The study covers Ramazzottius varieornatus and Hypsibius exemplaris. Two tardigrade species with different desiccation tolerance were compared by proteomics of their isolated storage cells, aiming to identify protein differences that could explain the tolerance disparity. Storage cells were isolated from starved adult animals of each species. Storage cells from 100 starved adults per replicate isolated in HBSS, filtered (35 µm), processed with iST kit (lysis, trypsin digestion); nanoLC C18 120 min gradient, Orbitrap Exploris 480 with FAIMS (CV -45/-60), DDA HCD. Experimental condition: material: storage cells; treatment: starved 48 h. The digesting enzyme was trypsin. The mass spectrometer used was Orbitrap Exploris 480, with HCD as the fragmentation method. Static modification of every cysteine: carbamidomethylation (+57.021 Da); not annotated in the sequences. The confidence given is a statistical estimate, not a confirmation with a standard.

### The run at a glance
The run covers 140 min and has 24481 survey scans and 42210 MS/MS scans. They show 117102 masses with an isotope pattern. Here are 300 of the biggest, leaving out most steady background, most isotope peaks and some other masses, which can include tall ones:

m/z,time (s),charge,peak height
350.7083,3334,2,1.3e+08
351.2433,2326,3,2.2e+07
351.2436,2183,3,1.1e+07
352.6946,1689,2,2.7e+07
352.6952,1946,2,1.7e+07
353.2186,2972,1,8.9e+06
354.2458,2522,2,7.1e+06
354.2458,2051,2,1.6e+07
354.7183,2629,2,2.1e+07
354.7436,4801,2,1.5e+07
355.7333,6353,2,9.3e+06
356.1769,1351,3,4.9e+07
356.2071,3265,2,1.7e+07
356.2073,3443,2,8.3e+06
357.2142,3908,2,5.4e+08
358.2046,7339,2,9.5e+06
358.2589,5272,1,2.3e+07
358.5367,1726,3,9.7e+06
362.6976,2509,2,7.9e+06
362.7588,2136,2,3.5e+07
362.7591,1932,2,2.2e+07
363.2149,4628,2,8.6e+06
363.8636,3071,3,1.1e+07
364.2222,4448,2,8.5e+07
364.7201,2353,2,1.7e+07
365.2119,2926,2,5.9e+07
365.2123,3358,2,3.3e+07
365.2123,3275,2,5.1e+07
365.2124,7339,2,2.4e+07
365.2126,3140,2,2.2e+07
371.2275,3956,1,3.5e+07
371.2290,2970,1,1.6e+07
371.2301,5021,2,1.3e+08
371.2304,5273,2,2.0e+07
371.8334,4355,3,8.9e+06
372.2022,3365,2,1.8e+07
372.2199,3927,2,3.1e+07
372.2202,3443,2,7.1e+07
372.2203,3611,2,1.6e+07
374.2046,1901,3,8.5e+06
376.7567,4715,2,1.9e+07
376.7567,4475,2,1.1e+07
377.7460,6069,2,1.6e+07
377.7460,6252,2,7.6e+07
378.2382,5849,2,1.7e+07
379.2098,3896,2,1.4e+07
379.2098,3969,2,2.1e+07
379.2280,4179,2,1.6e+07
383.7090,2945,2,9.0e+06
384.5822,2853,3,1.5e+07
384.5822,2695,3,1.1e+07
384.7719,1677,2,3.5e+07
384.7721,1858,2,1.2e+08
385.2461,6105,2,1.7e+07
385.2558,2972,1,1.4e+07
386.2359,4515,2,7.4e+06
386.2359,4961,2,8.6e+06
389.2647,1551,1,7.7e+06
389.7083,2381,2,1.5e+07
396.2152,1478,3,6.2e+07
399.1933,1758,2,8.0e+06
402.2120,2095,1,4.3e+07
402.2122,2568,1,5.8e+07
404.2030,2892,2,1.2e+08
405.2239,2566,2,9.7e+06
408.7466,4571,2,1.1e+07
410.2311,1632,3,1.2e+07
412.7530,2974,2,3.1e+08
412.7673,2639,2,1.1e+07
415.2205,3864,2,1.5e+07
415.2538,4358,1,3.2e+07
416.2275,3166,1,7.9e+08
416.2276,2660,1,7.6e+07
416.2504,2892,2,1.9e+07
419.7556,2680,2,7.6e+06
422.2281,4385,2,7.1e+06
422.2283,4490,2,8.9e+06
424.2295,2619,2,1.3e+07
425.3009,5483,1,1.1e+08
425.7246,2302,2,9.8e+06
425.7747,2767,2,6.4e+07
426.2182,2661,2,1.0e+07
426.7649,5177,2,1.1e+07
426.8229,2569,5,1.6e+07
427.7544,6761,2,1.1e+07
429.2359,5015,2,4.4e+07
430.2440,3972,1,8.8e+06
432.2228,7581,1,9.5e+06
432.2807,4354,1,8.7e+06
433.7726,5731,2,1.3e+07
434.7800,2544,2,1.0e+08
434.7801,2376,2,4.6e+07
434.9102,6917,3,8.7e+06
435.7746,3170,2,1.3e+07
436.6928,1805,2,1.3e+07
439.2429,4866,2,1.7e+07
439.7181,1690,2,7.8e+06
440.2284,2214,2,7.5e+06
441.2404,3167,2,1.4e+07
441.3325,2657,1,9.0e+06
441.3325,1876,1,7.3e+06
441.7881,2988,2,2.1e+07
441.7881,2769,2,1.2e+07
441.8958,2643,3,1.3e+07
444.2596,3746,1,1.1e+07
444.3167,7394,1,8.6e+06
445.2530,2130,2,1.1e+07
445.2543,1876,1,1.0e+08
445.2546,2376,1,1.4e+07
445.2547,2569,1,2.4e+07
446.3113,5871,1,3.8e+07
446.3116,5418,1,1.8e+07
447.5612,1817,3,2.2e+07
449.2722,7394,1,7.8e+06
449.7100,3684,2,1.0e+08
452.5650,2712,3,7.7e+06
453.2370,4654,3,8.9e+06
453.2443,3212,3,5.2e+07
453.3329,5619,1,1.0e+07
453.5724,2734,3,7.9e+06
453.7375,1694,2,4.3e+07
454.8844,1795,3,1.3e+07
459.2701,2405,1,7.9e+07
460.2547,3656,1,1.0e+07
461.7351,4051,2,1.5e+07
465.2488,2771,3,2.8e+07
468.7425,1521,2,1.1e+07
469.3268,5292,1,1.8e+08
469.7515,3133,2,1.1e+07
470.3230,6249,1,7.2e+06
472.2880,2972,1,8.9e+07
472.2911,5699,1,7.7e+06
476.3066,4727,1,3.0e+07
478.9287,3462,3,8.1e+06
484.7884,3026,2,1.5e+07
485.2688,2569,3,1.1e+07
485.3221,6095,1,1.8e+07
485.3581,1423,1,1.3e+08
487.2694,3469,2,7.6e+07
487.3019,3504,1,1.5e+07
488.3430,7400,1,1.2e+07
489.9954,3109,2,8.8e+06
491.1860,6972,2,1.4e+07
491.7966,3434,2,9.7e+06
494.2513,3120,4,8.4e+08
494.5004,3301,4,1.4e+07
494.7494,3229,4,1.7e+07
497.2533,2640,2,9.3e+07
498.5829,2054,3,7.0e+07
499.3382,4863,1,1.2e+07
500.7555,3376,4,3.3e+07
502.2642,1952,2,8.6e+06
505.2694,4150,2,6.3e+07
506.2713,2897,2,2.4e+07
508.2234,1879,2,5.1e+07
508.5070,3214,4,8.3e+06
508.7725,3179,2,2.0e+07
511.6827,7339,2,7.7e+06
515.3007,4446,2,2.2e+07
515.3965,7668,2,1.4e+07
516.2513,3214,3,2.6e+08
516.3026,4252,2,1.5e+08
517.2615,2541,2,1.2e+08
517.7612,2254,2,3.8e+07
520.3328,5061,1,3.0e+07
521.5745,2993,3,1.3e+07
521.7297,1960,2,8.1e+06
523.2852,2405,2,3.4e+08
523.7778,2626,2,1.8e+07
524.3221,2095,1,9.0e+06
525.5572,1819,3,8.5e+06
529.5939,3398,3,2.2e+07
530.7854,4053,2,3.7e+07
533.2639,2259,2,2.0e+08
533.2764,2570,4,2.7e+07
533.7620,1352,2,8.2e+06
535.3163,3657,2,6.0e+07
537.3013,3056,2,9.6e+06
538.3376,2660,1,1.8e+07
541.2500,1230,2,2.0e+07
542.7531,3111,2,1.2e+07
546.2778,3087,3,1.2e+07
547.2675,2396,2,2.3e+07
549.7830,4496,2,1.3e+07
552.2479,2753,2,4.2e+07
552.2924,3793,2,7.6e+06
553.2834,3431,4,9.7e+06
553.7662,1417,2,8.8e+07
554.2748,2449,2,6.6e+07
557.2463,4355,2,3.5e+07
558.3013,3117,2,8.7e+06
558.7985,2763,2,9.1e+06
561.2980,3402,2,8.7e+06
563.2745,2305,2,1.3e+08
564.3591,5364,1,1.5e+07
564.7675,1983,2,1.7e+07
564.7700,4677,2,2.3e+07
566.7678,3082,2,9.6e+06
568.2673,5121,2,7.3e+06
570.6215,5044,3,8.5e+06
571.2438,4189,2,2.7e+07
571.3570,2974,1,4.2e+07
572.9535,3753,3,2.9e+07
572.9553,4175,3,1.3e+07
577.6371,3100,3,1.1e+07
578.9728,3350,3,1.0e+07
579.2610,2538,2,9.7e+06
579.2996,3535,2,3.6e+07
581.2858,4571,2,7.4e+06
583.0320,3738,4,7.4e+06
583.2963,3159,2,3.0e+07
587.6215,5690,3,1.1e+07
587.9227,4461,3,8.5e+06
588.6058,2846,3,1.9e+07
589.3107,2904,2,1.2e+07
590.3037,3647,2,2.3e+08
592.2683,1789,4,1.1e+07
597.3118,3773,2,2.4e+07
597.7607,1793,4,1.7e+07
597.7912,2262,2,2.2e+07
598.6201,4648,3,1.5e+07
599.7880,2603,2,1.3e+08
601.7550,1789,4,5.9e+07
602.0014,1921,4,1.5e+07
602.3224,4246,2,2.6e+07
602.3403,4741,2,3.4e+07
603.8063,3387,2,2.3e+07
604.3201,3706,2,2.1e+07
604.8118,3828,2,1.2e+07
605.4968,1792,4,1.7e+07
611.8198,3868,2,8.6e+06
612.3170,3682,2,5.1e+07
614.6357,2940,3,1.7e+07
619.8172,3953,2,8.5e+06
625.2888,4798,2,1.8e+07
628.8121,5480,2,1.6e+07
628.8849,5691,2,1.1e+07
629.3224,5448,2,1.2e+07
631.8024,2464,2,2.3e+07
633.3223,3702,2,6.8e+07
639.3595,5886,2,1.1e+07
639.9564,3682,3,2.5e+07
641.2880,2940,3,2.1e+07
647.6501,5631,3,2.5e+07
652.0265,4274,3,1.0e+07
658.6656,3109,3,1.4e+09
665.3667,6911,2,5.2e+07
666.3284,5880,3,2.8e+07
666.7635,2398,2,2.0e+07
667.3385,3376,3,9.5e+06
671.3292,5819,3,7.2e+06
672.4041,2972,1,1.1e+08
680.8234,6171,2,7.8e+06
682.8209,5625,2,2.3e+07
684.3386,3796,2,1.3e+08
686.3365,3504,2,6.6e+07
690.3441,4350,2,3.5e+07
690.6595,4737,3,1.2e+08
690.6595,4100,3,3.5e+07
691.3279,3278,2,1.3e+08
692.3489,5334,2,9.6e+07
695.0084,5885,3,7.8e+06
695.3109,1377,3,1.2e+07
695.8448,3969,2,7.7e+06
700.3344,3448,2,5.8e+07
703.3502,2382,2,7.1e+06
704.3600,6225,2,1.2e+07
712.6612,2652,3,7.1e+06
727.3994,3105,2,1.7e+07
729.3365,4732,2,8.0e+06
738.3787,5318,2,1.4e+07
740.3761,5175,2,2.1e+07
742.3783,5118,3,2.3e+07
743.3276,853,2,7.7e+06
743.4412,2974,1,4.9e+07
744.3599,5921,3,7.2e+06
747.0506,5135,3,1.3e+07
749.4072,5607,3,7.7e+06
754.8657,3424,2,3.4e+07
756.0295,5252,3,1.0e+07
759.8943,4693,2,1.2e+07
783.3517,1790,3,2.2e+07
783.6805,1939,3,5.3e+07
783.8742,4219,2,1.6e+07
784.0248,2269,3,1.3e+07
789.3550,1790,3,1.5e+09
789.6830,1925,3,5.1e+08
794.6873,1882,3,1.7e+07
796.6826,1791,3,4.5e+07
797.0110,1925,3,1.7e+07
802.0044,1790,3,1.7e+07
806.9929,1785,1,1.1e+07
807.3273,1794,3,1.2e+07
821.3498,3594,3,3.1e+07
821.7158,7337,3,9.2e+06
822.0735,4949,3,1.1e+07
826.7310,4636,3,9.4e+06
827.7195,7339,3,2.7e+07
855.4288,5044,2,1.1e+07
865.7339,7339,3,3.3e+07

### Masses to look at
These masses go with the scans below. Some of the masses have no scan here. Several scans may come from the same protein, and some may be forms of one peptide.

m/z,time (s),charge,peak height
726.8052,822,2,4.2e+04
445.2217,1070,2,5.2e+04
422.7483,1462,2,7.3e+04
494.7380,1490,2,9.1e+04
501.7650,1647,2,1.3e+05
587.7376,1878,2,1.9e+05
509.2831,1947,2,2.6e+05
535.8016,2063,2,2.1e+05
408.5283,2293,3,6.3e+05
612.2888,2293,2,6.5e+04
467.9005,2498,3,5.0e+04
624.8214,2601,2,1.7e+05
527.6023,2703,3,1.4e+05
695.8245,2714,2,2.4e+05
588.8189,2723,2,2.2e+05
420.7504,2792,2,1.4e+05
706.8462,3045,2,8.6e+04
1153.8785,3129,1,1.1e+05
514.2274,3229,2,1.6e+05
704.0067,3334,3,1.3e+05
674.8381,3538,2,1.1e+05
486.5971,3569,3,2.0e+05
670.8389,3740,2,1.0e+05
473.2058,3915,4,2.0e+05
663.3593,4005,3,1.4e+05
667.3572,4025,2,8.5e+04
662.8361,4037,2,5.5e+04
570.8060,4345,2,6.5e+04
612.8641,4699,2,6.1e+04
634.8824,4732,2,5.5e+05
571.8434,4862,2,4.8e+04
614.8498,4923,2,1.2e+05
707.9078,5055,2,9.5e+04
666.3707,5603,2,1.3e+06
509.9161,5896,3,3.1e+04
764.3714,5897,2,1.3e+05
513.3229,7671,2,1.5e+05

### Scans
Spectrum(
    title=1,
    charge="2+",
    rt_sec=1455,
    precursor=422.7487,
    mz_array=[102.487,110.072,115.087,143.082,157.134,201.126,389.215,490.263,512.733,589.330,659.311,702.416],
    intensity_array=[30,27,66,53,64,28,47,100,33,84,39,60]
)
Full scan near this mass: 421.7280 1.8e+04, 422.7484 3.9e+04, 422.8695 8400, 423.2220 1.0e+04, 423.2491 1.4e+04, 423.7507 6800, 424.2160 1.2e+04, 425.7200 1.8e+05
Proposed peptides: {"AALVTGANK": "95%"}
Peak assignments: y5 (490.263), y6 (589.330), a2 (115.087), y7 (702.416), b2 (143.082), y4 (389.215)

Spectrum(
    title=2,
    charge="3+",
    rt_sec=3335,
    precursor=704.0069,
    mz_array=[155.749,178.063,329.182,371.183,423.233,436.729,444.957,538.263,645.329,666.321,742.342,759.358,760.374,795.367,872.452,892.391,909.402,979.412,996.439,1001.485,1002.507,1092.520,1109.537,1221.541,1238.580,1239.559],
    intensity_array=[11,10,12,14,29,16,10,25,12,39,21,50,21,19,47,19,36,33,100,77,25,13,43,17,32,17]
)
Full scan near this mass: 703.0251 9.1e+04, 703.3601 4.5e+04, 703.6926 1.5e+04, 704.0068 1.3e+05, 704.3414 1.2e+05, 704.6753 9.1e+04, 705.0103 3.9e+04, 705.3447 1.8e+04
Proposed peptides: {"KAESQTNIEISNEQDFTR": "99%"}
Peak assignments: y8 (996.439), b9 (1001.485), b7 (759.358), b8 (872.452), y9 (1109.537), y5 (666.321), y7 (909.402), y8-NH3 (979.412), y10 (1238.580), y3 (423.233), y4 (538.263), b7-NH3 (742.342), y6 (795.367), y7-NH3 (892.391), y10-NH3 (1221.541), b8^2 (436.729), b7-H2O^2 (371.183), b6 (645.329), b3 (329.182)

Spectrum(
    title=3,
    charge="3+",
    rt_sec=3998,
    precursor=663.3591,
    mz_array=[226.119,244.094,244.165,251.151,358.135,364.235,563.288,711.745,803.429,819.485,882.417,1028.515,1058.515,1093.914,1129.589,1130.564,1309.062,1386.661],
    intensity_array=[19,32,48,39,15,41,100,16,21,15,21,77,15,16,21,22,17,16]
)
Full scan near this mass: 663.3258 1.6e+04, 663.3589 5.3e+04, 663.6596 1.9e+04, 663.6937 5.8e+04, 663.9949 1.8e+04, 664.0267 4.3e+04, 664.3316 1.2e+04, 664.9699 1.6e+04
Proposed peptides: {"LHIIEVGTPPQGNQPYPK": "90%"}
Peak assignments: y10^2 (563.288), y9 (1028.515), y2 (244.165), b3 (364.235), b2 (251.151), int PQ (226.119)

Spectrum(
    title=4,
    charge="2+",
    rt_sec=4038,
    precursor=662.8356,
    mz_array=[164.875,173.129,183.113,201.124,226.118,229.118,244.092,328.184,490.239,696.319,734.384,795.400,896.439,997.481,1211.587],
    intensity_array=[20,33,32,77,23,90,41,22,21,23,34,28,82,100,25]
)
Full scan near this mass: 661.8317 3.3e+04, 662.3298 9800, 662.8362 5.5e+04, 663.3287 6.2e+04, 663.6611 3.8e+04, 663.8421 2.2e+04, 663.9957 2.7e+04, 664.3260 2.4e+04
Proposed peptides: {"LDVTTVEEYQK": "99%"}
Peak assignments: y8 (997.481), b2 (229.118), y7 (896.439), a2 (201.124), y6 (795.400), y10 (1211.587), y5 (696.319), b3 (328.184), y8-H2O^2 (490.239)

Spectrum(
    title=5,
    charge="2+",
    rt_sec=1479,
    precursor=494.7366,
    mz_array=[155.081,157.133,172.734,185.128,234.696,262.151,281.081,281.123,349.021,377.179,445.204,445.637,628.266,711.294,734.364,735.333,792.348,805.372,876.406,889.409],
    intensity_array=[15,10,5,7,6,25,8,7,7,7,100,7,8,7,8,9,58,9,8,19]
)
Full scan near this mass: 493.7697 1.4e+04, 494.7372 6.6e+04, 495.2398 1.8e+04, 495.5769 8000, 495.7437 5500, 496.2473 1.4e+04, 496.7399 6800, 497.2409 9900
Proposed peptides: {"VPGGSVDDSR": "90%"}
Peak assignments: y9^2 (445.204), y8 (792.348), y2 (262.151), y9 (889.409), int PG (155.081), y7 (735.333), y3 (377.179)

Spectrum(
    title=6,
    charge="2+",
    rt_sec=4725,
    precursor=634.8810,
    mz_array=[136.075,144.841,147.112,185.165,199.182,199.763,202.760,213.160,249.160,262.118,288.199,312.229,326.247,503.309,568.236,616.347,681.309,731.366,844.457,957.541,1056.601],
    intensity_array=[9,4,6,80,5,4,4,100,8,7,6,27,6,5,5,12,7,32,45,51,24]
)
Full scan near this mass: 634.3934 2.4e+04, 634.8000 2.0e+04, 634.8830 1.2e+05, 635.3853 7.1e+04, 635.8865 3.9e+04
Proposed peptides: {"VLVLLDNQNIK": "99%"}
Peak assignments: b2 (213.160), a2 (185.165), y8 (957.541), y7 (844.457), y6 (731.366), b3 (312.229), y9 (1056.601), y5 (616.347), int LVL (326.247), y1 (147.112)

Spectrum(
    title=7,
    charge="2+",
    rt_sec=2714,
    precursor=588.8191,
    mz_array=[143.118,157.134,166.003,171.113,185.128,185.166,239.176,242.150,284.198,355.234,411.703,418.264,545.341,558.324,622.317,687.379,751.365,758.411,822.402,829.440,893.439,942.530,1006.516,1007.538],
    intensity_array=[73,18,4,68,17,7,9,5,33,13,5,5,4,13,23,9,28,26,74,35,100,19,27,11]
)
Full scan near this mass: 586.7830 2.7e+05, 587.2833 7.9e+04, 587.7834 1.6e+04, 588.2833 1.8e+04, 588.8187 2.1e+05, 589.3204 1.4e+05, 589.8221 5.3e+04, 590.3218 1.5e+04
Proposed peptides: {"AVIAAEGM[+15.9949]GTLK": "99%"}
Peak assignments: y9 (893.439), y8 (822.402), a2 (143.118), b2 (171.113), y9-CH4SO (829.440), b3 (284.198), y7 (751.365), y10 (1006.516), y6 (622.317), y10-CH4SO (942.530), int IA-CO (157.134), int IA (185.128), b4 (355.234), y6-CH4SO (558.324), y8^2 (411.703), y4 (418.264)

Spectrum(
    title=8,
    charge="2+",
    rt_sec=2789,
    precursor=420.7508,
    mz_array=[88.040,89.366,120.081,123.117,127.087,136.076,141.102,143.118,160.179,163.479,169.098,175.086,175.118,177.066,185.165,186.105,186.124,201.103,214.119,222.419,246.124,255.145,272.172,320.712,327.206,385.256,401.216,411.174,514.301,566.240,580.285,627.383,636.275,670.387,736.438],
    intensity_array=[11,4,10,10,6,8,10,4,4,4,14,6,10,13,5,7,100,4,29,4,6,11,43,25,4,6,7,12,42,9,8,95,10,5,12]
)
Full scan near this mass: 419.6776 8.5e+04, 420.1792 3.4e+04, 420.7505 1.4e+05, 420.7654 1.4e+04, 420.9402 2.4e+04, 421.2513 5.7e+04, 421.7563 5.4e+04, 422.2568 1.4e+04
Proposed peptides: {"NVILEPR": "80%"}
Peak assignments: a2 (186.124), y5 (627.383), y2 (272.172), y4 (514.301), b2 (214.119), y2-NH3 (255.145), y1 (175.118), y3 (401.216), b3 (327.206)

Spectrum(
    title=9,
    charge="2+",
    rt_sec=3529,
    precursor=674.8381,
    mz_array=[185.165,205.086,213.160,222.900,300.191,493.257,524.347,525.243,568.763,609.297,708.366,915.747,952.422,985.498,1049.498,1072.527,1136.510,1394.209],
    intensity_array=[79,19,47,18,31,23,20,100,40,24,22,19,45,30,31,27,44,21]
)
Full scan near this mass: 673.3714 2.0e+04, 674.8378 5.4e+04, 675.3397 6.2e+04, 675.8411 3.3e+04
Proposed peptides: {"VLSPEDVDTVM[+15.9949]K": "90%"}
Peak assignments: y9^2 (525.243), a2 (185.165), b2 (213.160), y8 (952.422), y10 (1136.510), y10^2 (568.763), y9 (1049.498), b3 (300.191), y5 (609.297), y6 (708.366)

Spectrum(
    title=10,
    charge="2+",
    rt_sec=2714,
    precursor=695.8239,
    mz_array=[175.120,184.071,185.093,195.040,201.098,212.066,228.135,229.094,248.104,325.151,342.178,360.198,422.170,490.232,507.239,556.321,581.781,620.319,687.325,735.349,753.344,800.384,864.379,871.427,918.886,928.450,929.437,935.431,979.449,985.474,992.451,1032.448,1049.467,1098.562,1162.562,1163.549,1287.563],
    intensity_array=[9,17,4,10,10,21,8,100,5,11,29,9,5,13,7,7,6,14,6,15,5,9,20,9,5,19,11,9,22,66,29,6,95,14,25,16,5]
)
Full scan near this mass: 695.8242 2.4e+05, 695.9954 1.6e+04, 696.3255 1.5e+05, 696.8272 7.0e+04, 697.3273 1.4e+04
Proposed peptides: {"NNLGGAEDLM[+15.9949]GQR": "99%"}
Peak assignments: b2 (229.094), y10 (1049.467), y10-CH4SO (985.474), y9 (992.451), b3 (342.178), y11 (1162.562), b2-NH3 (212.066), y7 (864.379), y9-CH4SO (928.450), y6 (735.349), y5 (620.319), y11-CH4SO (1098.562), b3-NH3 (325.151), a2 (201.098), y8-CH4SO (871.427), y1 (175.120), y3 (360.198), y8 (935.431), int NL (228.135), y5-CH4SO (556.321), y4 (507.239), y11^2 (581.781), y10-NH3 (1032.448)

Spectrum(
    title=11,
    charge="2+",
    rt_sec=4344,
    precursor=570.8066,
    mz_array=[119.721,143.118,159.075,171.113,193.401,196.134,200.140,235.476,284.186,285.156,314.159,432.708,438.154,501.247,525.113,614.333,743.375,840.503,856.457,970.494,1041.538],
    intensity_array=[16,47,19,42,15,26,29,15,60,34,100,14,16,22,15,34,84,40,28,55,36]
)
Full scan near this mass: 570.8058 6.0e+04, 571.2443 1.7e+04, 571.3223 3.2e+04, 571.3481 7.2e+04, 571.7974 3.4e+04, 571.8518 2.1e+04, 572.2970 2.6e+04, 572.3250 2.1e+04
Proposed peptides: {"VANIELYYR": "99%"}
Peak assignments: y5 (743.375), y7 (970.494), a2 (143.118), b2 (171.113), y8 (1041.538), b3 (285.156), y4 (614.333), y6 (856.457), y3 (501.247)

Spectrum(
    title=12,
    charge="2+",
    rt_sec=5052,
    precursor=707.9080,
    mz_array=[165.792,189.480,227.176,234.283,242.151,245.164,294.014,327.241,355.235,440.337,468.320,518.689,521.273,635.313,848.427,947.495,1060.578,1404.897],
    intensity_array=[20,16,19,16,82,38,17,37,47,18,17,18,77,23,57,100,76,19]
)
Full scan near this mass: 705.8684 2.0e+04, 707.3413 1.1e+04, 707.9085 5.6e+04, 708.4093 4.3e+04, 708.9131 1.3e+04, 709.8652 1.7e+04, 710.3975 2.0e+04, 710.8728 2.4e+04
Proposed peptides: {"AGLILVNVNPNYK": "99%"}
Peak assignments: y8 (947.495), b3 (242.151), y4 (521.273), y9 (1060.578), y7 (848.427), b4 (355.235), a4 (327.241), y5 (635.313), int LI (227.176), b5 (468.320)

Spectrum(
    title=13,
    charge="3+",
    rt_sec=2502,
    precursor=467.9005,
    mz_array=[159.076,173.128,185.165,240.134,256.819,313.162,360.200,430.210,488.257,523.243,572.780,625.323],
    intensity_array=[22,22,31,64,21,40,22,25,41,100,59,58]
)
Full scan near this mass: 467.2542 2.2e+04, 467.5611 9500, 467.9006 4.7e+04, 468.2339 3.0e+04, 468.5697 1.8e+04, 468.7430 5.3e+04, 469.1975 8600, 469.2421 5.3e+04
Proposed peptides: {"GSLVGESFHQNAR": "99%"}
Peak assignments: y9^2 (523.243), b3-H2O (240.134), y10^2 (572.780), y5 (625.323), y4 (488.257), y5^2 (313.162), y7^2 (430.210), y3 (360.200)

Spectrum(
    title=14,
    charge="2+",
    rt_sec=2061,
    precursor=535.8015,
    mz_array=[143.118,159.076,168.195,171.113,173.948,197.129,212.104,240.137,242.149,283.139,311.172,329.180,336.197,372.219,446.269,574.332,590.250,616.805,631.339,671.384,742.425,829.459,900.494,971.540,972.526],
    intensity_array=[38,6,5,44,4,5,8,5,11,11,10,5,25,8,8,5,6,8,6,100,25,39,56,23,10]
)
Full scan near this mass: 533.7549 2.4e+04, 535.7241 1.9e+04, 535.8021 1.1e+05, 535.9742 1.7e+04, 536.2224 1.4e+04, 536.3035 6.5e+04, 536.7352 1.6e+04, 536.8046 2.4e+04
Proposed peptides: {"VAASAPQGTLR": "99%"}
Peak assignments: y6 (671.384), y9 (900.494), b2 (171.113), y8 (829.459), a2 (143.118), y7 (742.425), y6^2 (336.197), y10 (971.540), b3 (242.149), int PQG (283.139), b4-H2O (311.172), y4 (446.269), y3-NH3 (372.219), int AS (159.076), y5 (574.332), b4 (329.180)

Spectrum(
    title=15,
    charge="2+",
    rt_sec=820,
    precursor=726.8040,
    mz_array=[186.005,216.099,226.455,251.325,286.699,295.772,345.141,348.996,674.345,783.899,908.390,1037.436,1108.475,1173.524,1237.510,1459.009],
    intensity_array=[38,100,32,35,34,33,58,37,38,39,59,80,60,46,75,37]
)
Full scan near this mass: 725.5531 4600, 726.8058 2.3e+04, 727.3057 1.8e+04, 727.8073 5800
Proposed peptides: {"SQEAESM[+15.9949]EQQNR": "90%"}
Peak assignments: b2 (216.099), y8 (1037.436), y10 (1237.510), y9 (1108.475), y7 (908.390), b3 (345.141)

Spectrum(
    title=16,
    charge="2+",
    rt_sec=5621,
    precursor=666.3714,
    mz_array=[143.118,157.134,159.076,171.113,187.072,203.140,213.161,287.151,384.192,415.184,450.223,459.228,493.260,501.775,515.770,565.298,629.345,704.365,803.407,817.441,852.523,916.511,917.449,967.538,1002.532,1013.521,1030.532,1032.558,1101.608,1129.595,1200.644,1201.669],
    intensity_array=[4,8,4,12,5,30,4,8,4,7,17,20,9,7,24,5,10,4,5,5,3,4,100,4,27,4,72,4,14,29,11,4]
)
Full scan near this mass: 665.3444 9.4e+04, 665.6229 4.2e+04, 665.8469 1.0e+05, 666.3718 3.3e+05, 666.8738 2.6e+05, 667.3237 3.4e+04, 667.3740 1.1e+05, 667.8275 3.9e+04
Proposed peptides: {"FRPLDSSNIVAI": "99%"}
Peak assignments: b8 (917.449), b9 (1030.532), y2 (203.140), b10 (1129.595), a9 (1002.532), b9^2 (515.770), b8^2 (459.228), b8-H2O^2 (450.223), a10 (1101.608), int VA (171.113), b11 (1200.644), b5 (629.345), b2-NH3 (287.151), b7 (803.407), b10^2 (565.298), int IV (213.161), int VA-CO (143.118)

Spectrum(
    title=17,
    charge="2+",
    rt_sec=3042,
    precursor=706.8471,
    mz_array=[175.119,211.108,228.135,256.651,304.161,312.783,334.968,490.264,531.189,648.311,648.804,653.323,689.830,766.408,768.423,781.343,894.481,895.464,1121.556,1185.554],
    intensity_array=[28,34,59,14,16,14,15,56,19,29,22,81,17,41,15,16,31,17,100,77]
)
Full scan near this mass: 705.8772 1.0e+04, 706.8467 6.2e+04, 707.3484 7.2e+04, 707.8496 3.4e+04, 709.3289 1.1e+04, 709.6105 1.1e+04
Proposed peptides: {"VQGSM[+15.9949]QLYSVER": "99%"}
Peak assignments: y10-CH4SO (1121.556), y5 (653.323), y10 (1185.554), b2 (228.135), y4 (490.264), y6 (766.408), b2-NH3 (211.108), y7 (894.481), y11-H2O^2 (648.311), y1 (175.119), y11-NH3^2 (648.804), y2 (304.161)

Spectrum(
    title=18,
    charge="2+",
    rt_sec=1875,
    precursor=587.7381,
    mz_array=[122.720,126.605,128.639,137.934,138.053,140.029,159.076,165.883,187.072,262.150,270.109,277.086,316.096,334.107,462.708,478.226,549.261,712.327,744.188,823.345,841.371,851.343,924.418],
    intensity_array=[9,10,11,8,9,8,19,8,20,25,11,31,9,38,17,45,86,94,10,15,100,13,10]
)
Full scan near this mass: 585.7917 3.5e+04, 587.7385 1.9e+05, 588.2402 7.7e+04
Proposed peptides: {"DAM[+15.9949]EYASESR": "99%"}
Peak assignments: y7 (841.371), y6 (712.327), y5 (549.261), y4 (478.226), b3 (334.107), int M[+15.9949]E (277.086), y2 (262.150), b2 (187.072), a2 (159.076), b3-CH4SO (270.109), b3-H2O (316.096)

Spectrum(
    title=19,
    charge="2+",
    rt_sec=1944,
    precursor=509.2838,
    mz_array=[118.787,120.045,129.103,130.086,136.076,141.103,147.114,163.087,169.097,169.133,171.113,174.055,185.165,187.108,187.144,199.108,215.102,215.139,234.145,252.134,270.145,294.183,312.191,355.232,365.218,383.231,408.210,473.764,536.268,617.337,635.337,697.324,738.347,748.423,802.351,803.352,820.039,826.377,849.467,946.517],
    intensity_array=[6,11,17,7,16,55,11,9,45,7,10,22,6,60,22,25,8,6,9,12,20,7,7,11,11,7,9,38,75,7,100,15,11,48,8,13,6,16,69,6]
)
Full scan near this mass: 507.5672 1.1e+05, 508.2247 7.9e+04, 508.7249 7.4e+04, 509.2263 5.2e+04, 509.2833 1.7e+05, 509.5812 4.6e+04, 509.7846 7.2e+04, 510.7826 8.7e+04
Proposed peptides: {"APTIVGASSSK": "99%"}
Peak assignments: y7 (635.337), y6 (536.268), y9 (849.467), a2 (141.103), y8 (748.423), b2 (169.097), y10^2 (473.764), int PT (199.108), int TI-CO (187.144), b3 (270.145), y1-H2O (129.103), b3-H2O (252.134), y1 (147.114), a4 (355.232), b4-H2O (365.218), int PT-CO (171.113), y4 (408.210), y2 (234.145), int PTI (312.191), y1-NH3 (130.086), b4 (383.231), int PTI-H2O (294.183), y10 (946.517), int TI (215.139)

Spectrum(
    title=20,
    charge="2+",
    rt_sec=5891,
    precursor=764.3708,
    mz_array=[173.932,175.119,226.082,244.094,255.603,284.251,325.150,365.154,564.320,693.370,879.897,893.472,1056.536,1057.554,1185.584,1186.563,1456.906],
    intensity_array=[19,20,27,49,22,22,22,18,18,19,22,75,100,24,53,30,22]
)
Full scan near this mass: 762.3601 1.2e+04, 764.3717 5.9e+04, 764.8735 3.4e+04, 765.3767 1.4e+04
Proposed peptides: {"ENVEYSIEIFER": "99%"}
Peak assignments: y8 (1056.536), y7 (893.472), y9 (1185.584), b2 (244.094), b2-H2O (226.082), b3-H2O (325.150), y1 (175.119), y5 (693.370), y4 (564.320)

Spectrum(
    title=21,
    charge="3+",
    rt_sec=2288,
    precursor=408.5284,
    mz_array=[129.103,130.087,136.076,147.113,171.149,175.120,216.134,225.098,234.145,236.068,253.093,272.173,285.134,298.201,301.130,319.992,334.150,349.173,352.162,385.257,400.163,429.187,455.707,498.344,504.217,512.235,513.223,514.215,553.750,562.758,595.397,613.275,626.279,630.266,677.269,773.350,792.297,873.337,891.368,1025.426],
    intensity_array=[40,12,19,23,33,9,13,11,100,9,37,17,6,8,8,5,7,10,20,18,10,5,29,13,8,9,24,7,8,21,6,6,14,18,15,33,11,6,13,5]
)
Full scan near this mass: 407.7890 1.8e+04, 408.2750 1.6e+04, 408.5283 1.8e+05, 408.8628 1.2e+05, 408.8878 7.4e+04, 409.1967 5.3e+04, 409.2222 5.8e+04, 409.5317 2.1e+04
Proposed peptides: {"VVDHFNYDSK": "99%"}
Peak assignments: y2 (234.145), y1-H2O (129.103), int DH (253.093), a2 (171.149), y6 (773.350), y7^2 (455.707), y8^2 (513.223), y1 (147.113), y9^2 (562.758), int VDH (352.162), immonium Y (136.076), y5 (626.279), y2-H2O (216.134), y1-NH3 (130.087), int DH-CO (225.098), int DHF (400.163), y3 (349.173), y4 (512.235), y9-H2O^2 (553.750), y8-H2O^2 (504.217), int HF (285.134), y8 (1025.426)
Probably co-isolated: YHQGSGPILPR (3+), giving y1 (175.120), y2 (272.173), b2 (301.130), y3 (385.257), b3 (429.187), y4 (498.344), y5 (595.397), b6 (630.266)

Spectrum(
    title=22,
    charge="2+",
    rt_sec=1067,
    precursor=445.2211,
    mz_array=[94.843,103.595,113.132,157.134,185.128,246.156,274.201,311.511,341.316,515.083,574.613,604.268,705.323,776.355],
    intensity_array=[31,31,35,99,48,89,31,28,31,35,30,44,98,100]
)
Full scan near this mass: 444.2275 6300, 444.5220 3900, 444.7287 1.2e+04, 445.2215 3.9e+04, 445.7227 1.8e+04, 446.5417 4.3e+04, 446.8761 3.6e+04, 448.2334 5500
Proposed peptides: {"LATNEDAR": "85%"}
Peak assignments: y7 (776.355), a2 (157.134), y6 (705.323), y2 (246.156), b2 (185.128), y5 (604.268)

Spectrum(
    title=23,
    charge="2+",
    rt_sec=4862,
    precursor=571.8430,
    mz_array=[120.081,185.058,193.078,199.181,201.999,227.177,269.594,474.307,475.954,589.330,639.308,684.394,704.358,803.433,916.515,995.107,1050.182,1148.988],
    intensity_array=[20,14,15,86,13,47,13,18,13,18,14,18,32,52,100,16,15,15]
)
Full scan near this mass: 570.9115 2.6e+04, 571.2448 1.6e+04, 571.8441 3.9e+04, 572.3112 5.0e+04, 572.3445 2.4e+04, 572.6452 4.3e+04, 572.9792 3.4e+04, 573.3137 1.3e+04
Proposed peptides: {"IIIVDDSIVR": "99%"}
Peak assignments: y8 (916.515), a2 (199.181), y7 (803.433), b2 (227.177), y6 (704.358), y5 (589.330), y4 (474.307)

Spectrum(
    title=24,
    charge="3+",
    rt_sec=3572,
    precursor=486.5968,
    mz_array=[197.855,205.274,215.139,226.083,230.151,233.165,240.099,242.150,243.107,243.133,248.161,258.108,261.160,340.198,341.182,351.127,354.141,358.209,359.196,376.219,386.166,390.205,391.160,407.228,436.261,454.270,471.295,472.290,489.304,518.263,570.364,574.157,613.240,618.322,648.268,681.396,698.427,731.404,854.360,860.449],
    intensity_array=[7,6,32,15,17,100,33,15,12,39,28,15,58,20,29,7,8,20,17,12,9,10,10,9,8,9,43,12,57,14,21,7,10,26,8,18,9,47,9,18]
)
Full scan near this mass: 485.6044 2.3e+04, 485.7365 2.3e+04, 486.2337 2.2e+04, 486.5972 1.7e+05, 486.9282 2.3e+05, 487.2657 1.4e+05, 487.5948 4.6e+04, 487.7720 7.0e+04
Proposed peptides: unassigned

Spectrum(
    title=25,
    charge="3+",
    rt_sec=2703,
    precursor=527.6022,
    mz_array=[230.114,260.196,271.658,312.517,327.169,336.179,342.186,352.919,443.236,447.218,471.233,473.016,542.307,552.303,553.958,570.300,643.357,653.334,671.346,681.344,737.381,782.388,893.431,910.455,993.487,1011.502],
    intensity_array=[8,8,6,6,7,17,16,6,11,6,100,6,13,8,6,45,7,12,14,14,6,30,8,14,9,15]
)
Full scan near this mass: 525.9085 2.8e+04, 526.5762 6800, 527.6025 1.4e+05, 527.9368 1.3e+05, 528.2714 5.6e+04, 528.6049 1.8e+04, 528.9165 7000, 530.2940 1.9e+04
Proposed peptides: {"RGQEVTQTEEYLK": "99%"}
Peak assignments: b4 (471.233), b5 (570.300), y6 (782.388), b6^2 (336.179), b3 (342.186), y8 (1011.502), y5 (681.344), y7 (910.455), b6 (671.346), a5 (542.307), b6-H2O (653.334), a4 (443.236), y8-H2O (993.487), y7-NH3 (893.431), int TQ (230.114), y2 (260.196), y4 (552.303), a6 (643.357), b6-H2O^2 (327.169), y7-NH3^2 (447.218)

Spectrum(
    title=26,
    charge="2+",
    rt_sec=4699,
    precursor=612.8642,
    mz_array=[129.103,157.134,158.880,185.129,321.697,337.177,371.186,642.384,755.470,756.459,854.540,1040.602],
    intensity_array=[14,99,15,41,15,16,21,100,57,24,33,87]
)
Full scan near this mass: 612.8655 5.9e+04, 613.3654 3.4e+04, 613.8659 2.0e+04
Proposed peptides: {"AIGEVLPGEIVK": "90%"}
Peak assignments: y6 (642.384), a2 (157.134), y10 (1040.602), y7 (755.470), b2 (185.129), y8 (854.540), y6^2 (321.697), y1-H2O (129.103)

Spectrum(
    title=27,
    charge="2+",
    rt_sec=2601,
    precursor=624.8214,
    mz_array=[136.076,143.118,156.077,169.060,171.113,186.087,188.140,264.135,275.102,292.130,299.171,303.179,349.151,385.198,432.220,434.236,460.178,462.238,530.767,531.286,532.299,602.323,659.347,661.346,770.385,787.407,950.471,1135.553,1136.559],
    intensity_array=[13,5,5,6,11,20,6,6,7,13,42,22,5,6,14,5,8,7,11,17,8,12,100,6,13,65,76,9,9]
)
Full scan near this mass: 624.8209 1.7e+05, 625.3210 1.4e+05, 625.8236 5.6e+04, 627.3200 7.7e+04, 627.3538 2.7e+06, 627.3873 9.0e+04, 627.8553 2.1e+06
Proposed peptides: {"LGQYQGAVEGAR": "99%"}
Peak assignments: y7 (659.347), y9 (950.471), y8 (787.407), b3 (299.171), y3 (303.179), int GQ (186.087), y5 (531.286), y4 (432.220), immonium Y (136.076), int QY (292.130), y8-NH3 (770.385), y6 (602.323), y10-H2O^2 (530.767), b2 (171.113), y11 iso1 (1136.559), y11 (1135.553), b4 (462.238), int QY-CO (264.135), y8-H2O^2 (385.198), int GQY (349.151), a2 (143.118)

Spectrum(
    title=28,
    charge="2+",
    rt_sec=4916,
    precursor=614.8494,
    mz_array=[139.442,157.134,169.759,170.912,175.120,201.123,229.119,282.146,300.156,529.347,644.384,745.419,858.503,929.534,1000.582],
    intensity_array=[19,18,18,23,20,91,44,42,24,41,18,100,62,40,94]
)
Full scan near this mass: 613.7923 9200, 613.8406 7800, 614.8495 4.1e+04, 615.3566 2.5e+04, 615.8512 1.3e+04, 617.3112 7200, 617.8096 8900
Proposed peptides: {"EVAALTDIQLR": "99%"}
Peak assignments: y6 (745.419), y9 (1000.582), a2 (201.123), y7 (858.503), b2 (229.119), b3-H2O (282.146), y4 (529.347), y8 (929.534), b3 (300.156), y1 (175.120)

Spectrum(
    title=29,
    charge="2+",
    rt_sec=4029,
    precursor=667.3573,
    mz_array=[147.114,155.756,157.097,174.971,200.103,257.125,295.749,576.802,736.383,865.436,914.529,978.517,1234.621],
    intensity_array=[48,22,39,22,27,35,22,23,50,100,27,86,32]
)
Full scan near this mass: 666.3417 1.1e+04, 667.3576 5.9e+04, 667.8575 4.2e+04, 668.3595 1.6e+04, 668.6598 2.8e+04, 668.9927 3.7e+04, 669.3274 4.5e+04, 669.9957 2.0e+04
Proposed peptides: {"VGAQLEDTM[+15.9949]LIK": "99%"}
Peak assignments: y7 (865.436), y8 (978.517), y6 (736.383), y1 (147.114), b2 (157.097), int GAQ (257.125), y11 (1234.621), int AQ (200.103)

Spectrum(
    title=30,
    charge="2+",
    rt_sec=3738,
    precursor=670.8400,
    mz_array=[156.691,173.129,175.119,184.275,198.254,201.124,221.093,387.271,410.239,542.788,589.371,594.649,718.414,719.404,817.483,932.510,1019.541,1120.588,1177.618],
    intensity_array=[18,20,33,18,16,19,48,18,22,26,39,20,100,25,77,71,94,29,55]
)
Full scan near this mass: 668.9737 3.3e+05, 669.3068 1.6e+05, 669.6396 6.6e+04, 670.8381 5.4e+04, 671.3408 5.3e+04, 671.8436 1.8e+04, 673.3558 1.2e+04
Proposed peptides: {"YGTSDVETTIVR": "99%"}
Peak assignments: y6 (718.414), y9 (1019.541), y7 (817.483), y8 (932.510), y11 (1177.618), b2 (221.093), y5 (589.371), y1 (175.119), y10 (1120.588), y3 (387.271)

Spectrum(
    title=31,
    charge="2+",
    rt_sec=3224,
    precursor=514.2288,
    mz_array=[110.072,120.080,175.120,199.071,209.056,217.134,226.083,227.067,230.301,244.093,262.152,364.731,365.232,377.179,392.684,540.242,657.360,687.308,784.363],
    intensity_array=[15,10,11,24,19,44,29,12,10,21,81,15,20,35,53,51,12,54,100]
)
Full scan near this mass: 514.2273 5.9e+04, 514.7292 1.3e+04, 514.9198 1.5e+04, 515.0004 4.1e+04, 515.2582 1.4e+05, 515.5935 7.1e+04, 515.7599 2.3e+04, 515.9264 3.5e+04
Proposed peptides: {"ENPFYDSR": "99%"}
Peak assignments: y6 (784.363), y2 (262.152), y5 (687.308), y6^2 (392.684), y4 (540.242), y3 (377.179), b2-H2O (226.083), b2 (244.093), b2-NH3 (227.067), y1 (175.120), immonium F (120.080)

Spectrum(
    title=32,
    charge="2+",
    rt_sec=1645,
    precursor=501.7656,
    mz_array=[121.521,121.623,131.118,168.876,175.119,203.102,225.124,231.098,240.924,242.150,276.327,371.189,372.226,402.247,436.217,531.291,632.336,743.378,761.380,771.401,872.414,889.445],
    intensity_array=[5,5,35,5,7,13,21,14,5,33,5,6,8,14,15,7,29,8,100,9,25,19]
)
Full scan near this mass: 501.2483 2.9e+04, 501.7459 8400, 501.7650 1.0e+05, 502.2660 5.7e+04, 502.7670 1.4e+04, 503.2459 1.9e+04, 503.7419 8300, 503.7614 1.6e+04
Proposed peptides: {"LQETEVQR": "99%"}
Peak assignments: y6 (761.380), b2 (242.150), y5 (632.336), y7-NH3 (872.414), b2-NH3 (225.124), y7 (889.445), y7-H2O^2 (436.217), int ET (231.098), y3 (402.247), int ET-CO (203.102), y6-H2O (743.378), y1 (175.119), y4 (531.291), b3 (371.189)

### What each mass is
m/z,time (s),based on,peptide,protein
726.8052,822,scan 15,SQEAESM[+15.9949]EQQNR,Clathrin heavy chain (A0A1W0X496)
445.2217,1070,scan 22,LATNEDAR,Inner nuclear membrane protein Man1 (A0A1W0XAC1)
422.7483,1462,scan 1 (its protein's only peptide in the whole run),AALVTGANK,carbonyl reductase (NADPH) (A0A1D1V6T3) (rests on one peptide)
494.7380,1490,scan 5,VPGGSVDDSR,T-complex protein 1 subunit gamma (A0A1W0WWQ0)
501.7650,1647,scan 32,LQETEVQR,Clathrin heavy chain (A0A1W0X496)
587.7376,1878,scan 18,DAM[+15.9949]EYASESR,Clathrin heavy chain (A0A1W0X496)
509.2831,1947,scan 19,APTIVGASSSK,Dolichyl-diphosphooligosaccharide--protein glycosyltransferase 48 kDa subunit (A0A9X6NKF9)
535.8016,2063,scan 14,VAASAPQGTLR,Clathrin heavy chain (A0A1W0X496)
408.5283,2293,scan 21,VVDHFNYDSK,Dolichyl-diphosphooligosaccharide--protein glycosyltransferase 48 kDa subunit (A0A9X6NKF9)
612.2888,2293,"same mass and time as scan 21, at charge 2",VVDHFNYDSK,Dolichyl-diphosphooligosaccharide--protein glycosyltransferase 48 kDa subunit (A0A9X6NKF9)
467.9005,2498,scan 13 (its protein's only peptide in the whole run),GSLVGESFHQNAR,Uncharacterized protein (A0A1W0X3X6) (rests on one peptide)
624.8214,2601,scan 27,LGQYQGAVEGAR,Clathrin heavy chain (A0A1W0X496)
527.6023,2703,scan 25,RGQEVTQTEEYLK,"Medium-chain acyl-CoA ligase ACSF2, mitochondrial (A0A9X6RL08)"
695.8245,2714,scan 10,NNLGGAEDLM[+15.9949]GQR,Clathrin heavy chain (A0A1W0X496)
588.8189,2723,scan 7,AVIAAEGM[+15.9949]GTLK,"Medium-chain acyl-CoA ligase ACSF2, mitochondrial (A0A9X6RL08)"
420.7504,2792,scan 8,NVILEPR (uncertain),"T-complex protein 1 subunit gamma (A0A1W0WWQ0), if the peptide is right"
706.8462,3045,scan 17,VQGSM[+15.9949]QLYSVER,Clathrin heavy chain (A0A1W0X496)
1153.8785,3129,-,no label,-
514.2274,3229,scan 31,ENPFYDSR,Clathrin heavy chain (A0A1W0X496)
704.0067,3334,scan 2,KAESQTNIEISNEQDFTR,T-complex protein 1 subunit gamma (A0A1W0WWQ0)
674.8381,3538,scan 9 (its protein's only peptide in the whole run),VLSPEDVDTVM[+15.9949]K,Lambda-crystallin-like protein (A0A1W0WRH6) (rests on one peptide)
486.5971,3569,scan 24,no label,-
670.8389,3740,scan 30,YGTSDVETTIVR,Inner nuclear membrane protein Man1 (A0A1W0XAC1)
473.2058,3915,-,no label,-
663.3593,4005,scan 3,LHIIEVGTPPQGNQPYPK,Clathrin heavy chain (A0A1W0X496)
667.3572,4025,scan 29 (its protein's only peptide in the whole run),VGAQLEDTM[+15.9949]LIK,T-complex protein 1 subunit epsilon (A0A1D1UTY5) (rests on one peptide)
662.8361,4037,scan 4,LDVTTVEEYQK,T-complex protein 1 subunit epsilon (A0A1W0WWT8)
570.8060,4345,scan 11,VANIELYYR,Clathrin heavy chain (A0A1W0X496)
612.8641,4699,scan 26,AIGEVLPGEIVK,Amidophosphoribosyltransferase (A0A1W0WD44)
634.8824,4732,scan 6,VLVLLDNQNIK,Dolichyl-diphosphooligosaccharide--protein glycosyltransferase 48 kDa subunit (A0A9X6NKF9)
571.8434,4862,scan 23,IIIVDDSIVR,Amidophosphoribosyltransferase (A0A1W0WD44)
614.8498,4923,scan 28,EVAALTDIQLR,Inner nuclear membrane protein Man1 (A0A1W0XAC1)
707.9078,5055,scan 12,AGLILVNVNPNYK,"Medium-chain acyl-CoA ligase ACSF2, mitochondrial (A0A9X6RL08)"
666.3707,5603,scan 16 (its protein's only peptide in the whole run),FRPLDSSNIVAI,Kazal-like domain-containing protein (A0A1W0XF92) (rests on one peptide)
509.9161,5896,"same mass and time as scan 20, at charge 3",ENVEYSIEIFER,Dolichyl-diphosphooligosaccharide--protein glycosyltransferase 48 kDa subunit (A0A9X6NKF9)
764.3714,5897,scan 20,ENVEYSIEIFER,Dolichyl-diphosphooligosaccharide--protein glycosyltransferase 48 kDa subunit (A0A9X6NKF9)
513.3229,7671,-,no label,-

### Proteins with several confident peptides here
- Scans 2 and 5: 2 peptides of T-complex protein 1 subunit gamma (BV898_06403, A0A1W0WWQ0). These scans cover residues 1262-1271 and 1307-1324 of its 1608 residues. Scan 8 may belong here too.
- Scans 3, 10, 11, 14, 15, 17, 18, 27, 31 and 32: 10 peptides of Clathrin heavy chain (BV898_03990, A0A1W0X496). These scans cover residues 178-189, 233-250, 360-372, 388-398, 901-908, 1239-1250, 1403-1411, 1541-1550 and 1618-1637 of its 1698 residues.
- Scans 6, 19, 20 and 21: 4 peptides of Dolichyl-diphosphooligosaccharide--protein glycosyltransferase 48 kDa subunit (BV898_18865, A0A9X6NKF9). These scans cover residues 28-38, 137-146, 165-175 and 316-327 of its 450 residues.
- Scans 7, 12 and 25: 3 peptides of Medium-chain acyl-CoA ligase ACSF2, mitochondrial (BV898_15908, A0A9X6RL08). These scans cover residues 7-19, 34-45 and 419-431 of its 484 residues.
- Scans 22, 28 and 30: 3 peptides of Inner nuclear membrane protein Man1 (BV898_01886, A0A1W0XAC1). These scans cover residues 24-34, 350-361 and 747-754 of its 800 residues.
- Scans 23 and 26: 2 peptides of Amidophosphoribosyltransferase (BV898_12674, A0A1W0WD44). These scans cover residues 320-331 and 463-472 of its 590 residues.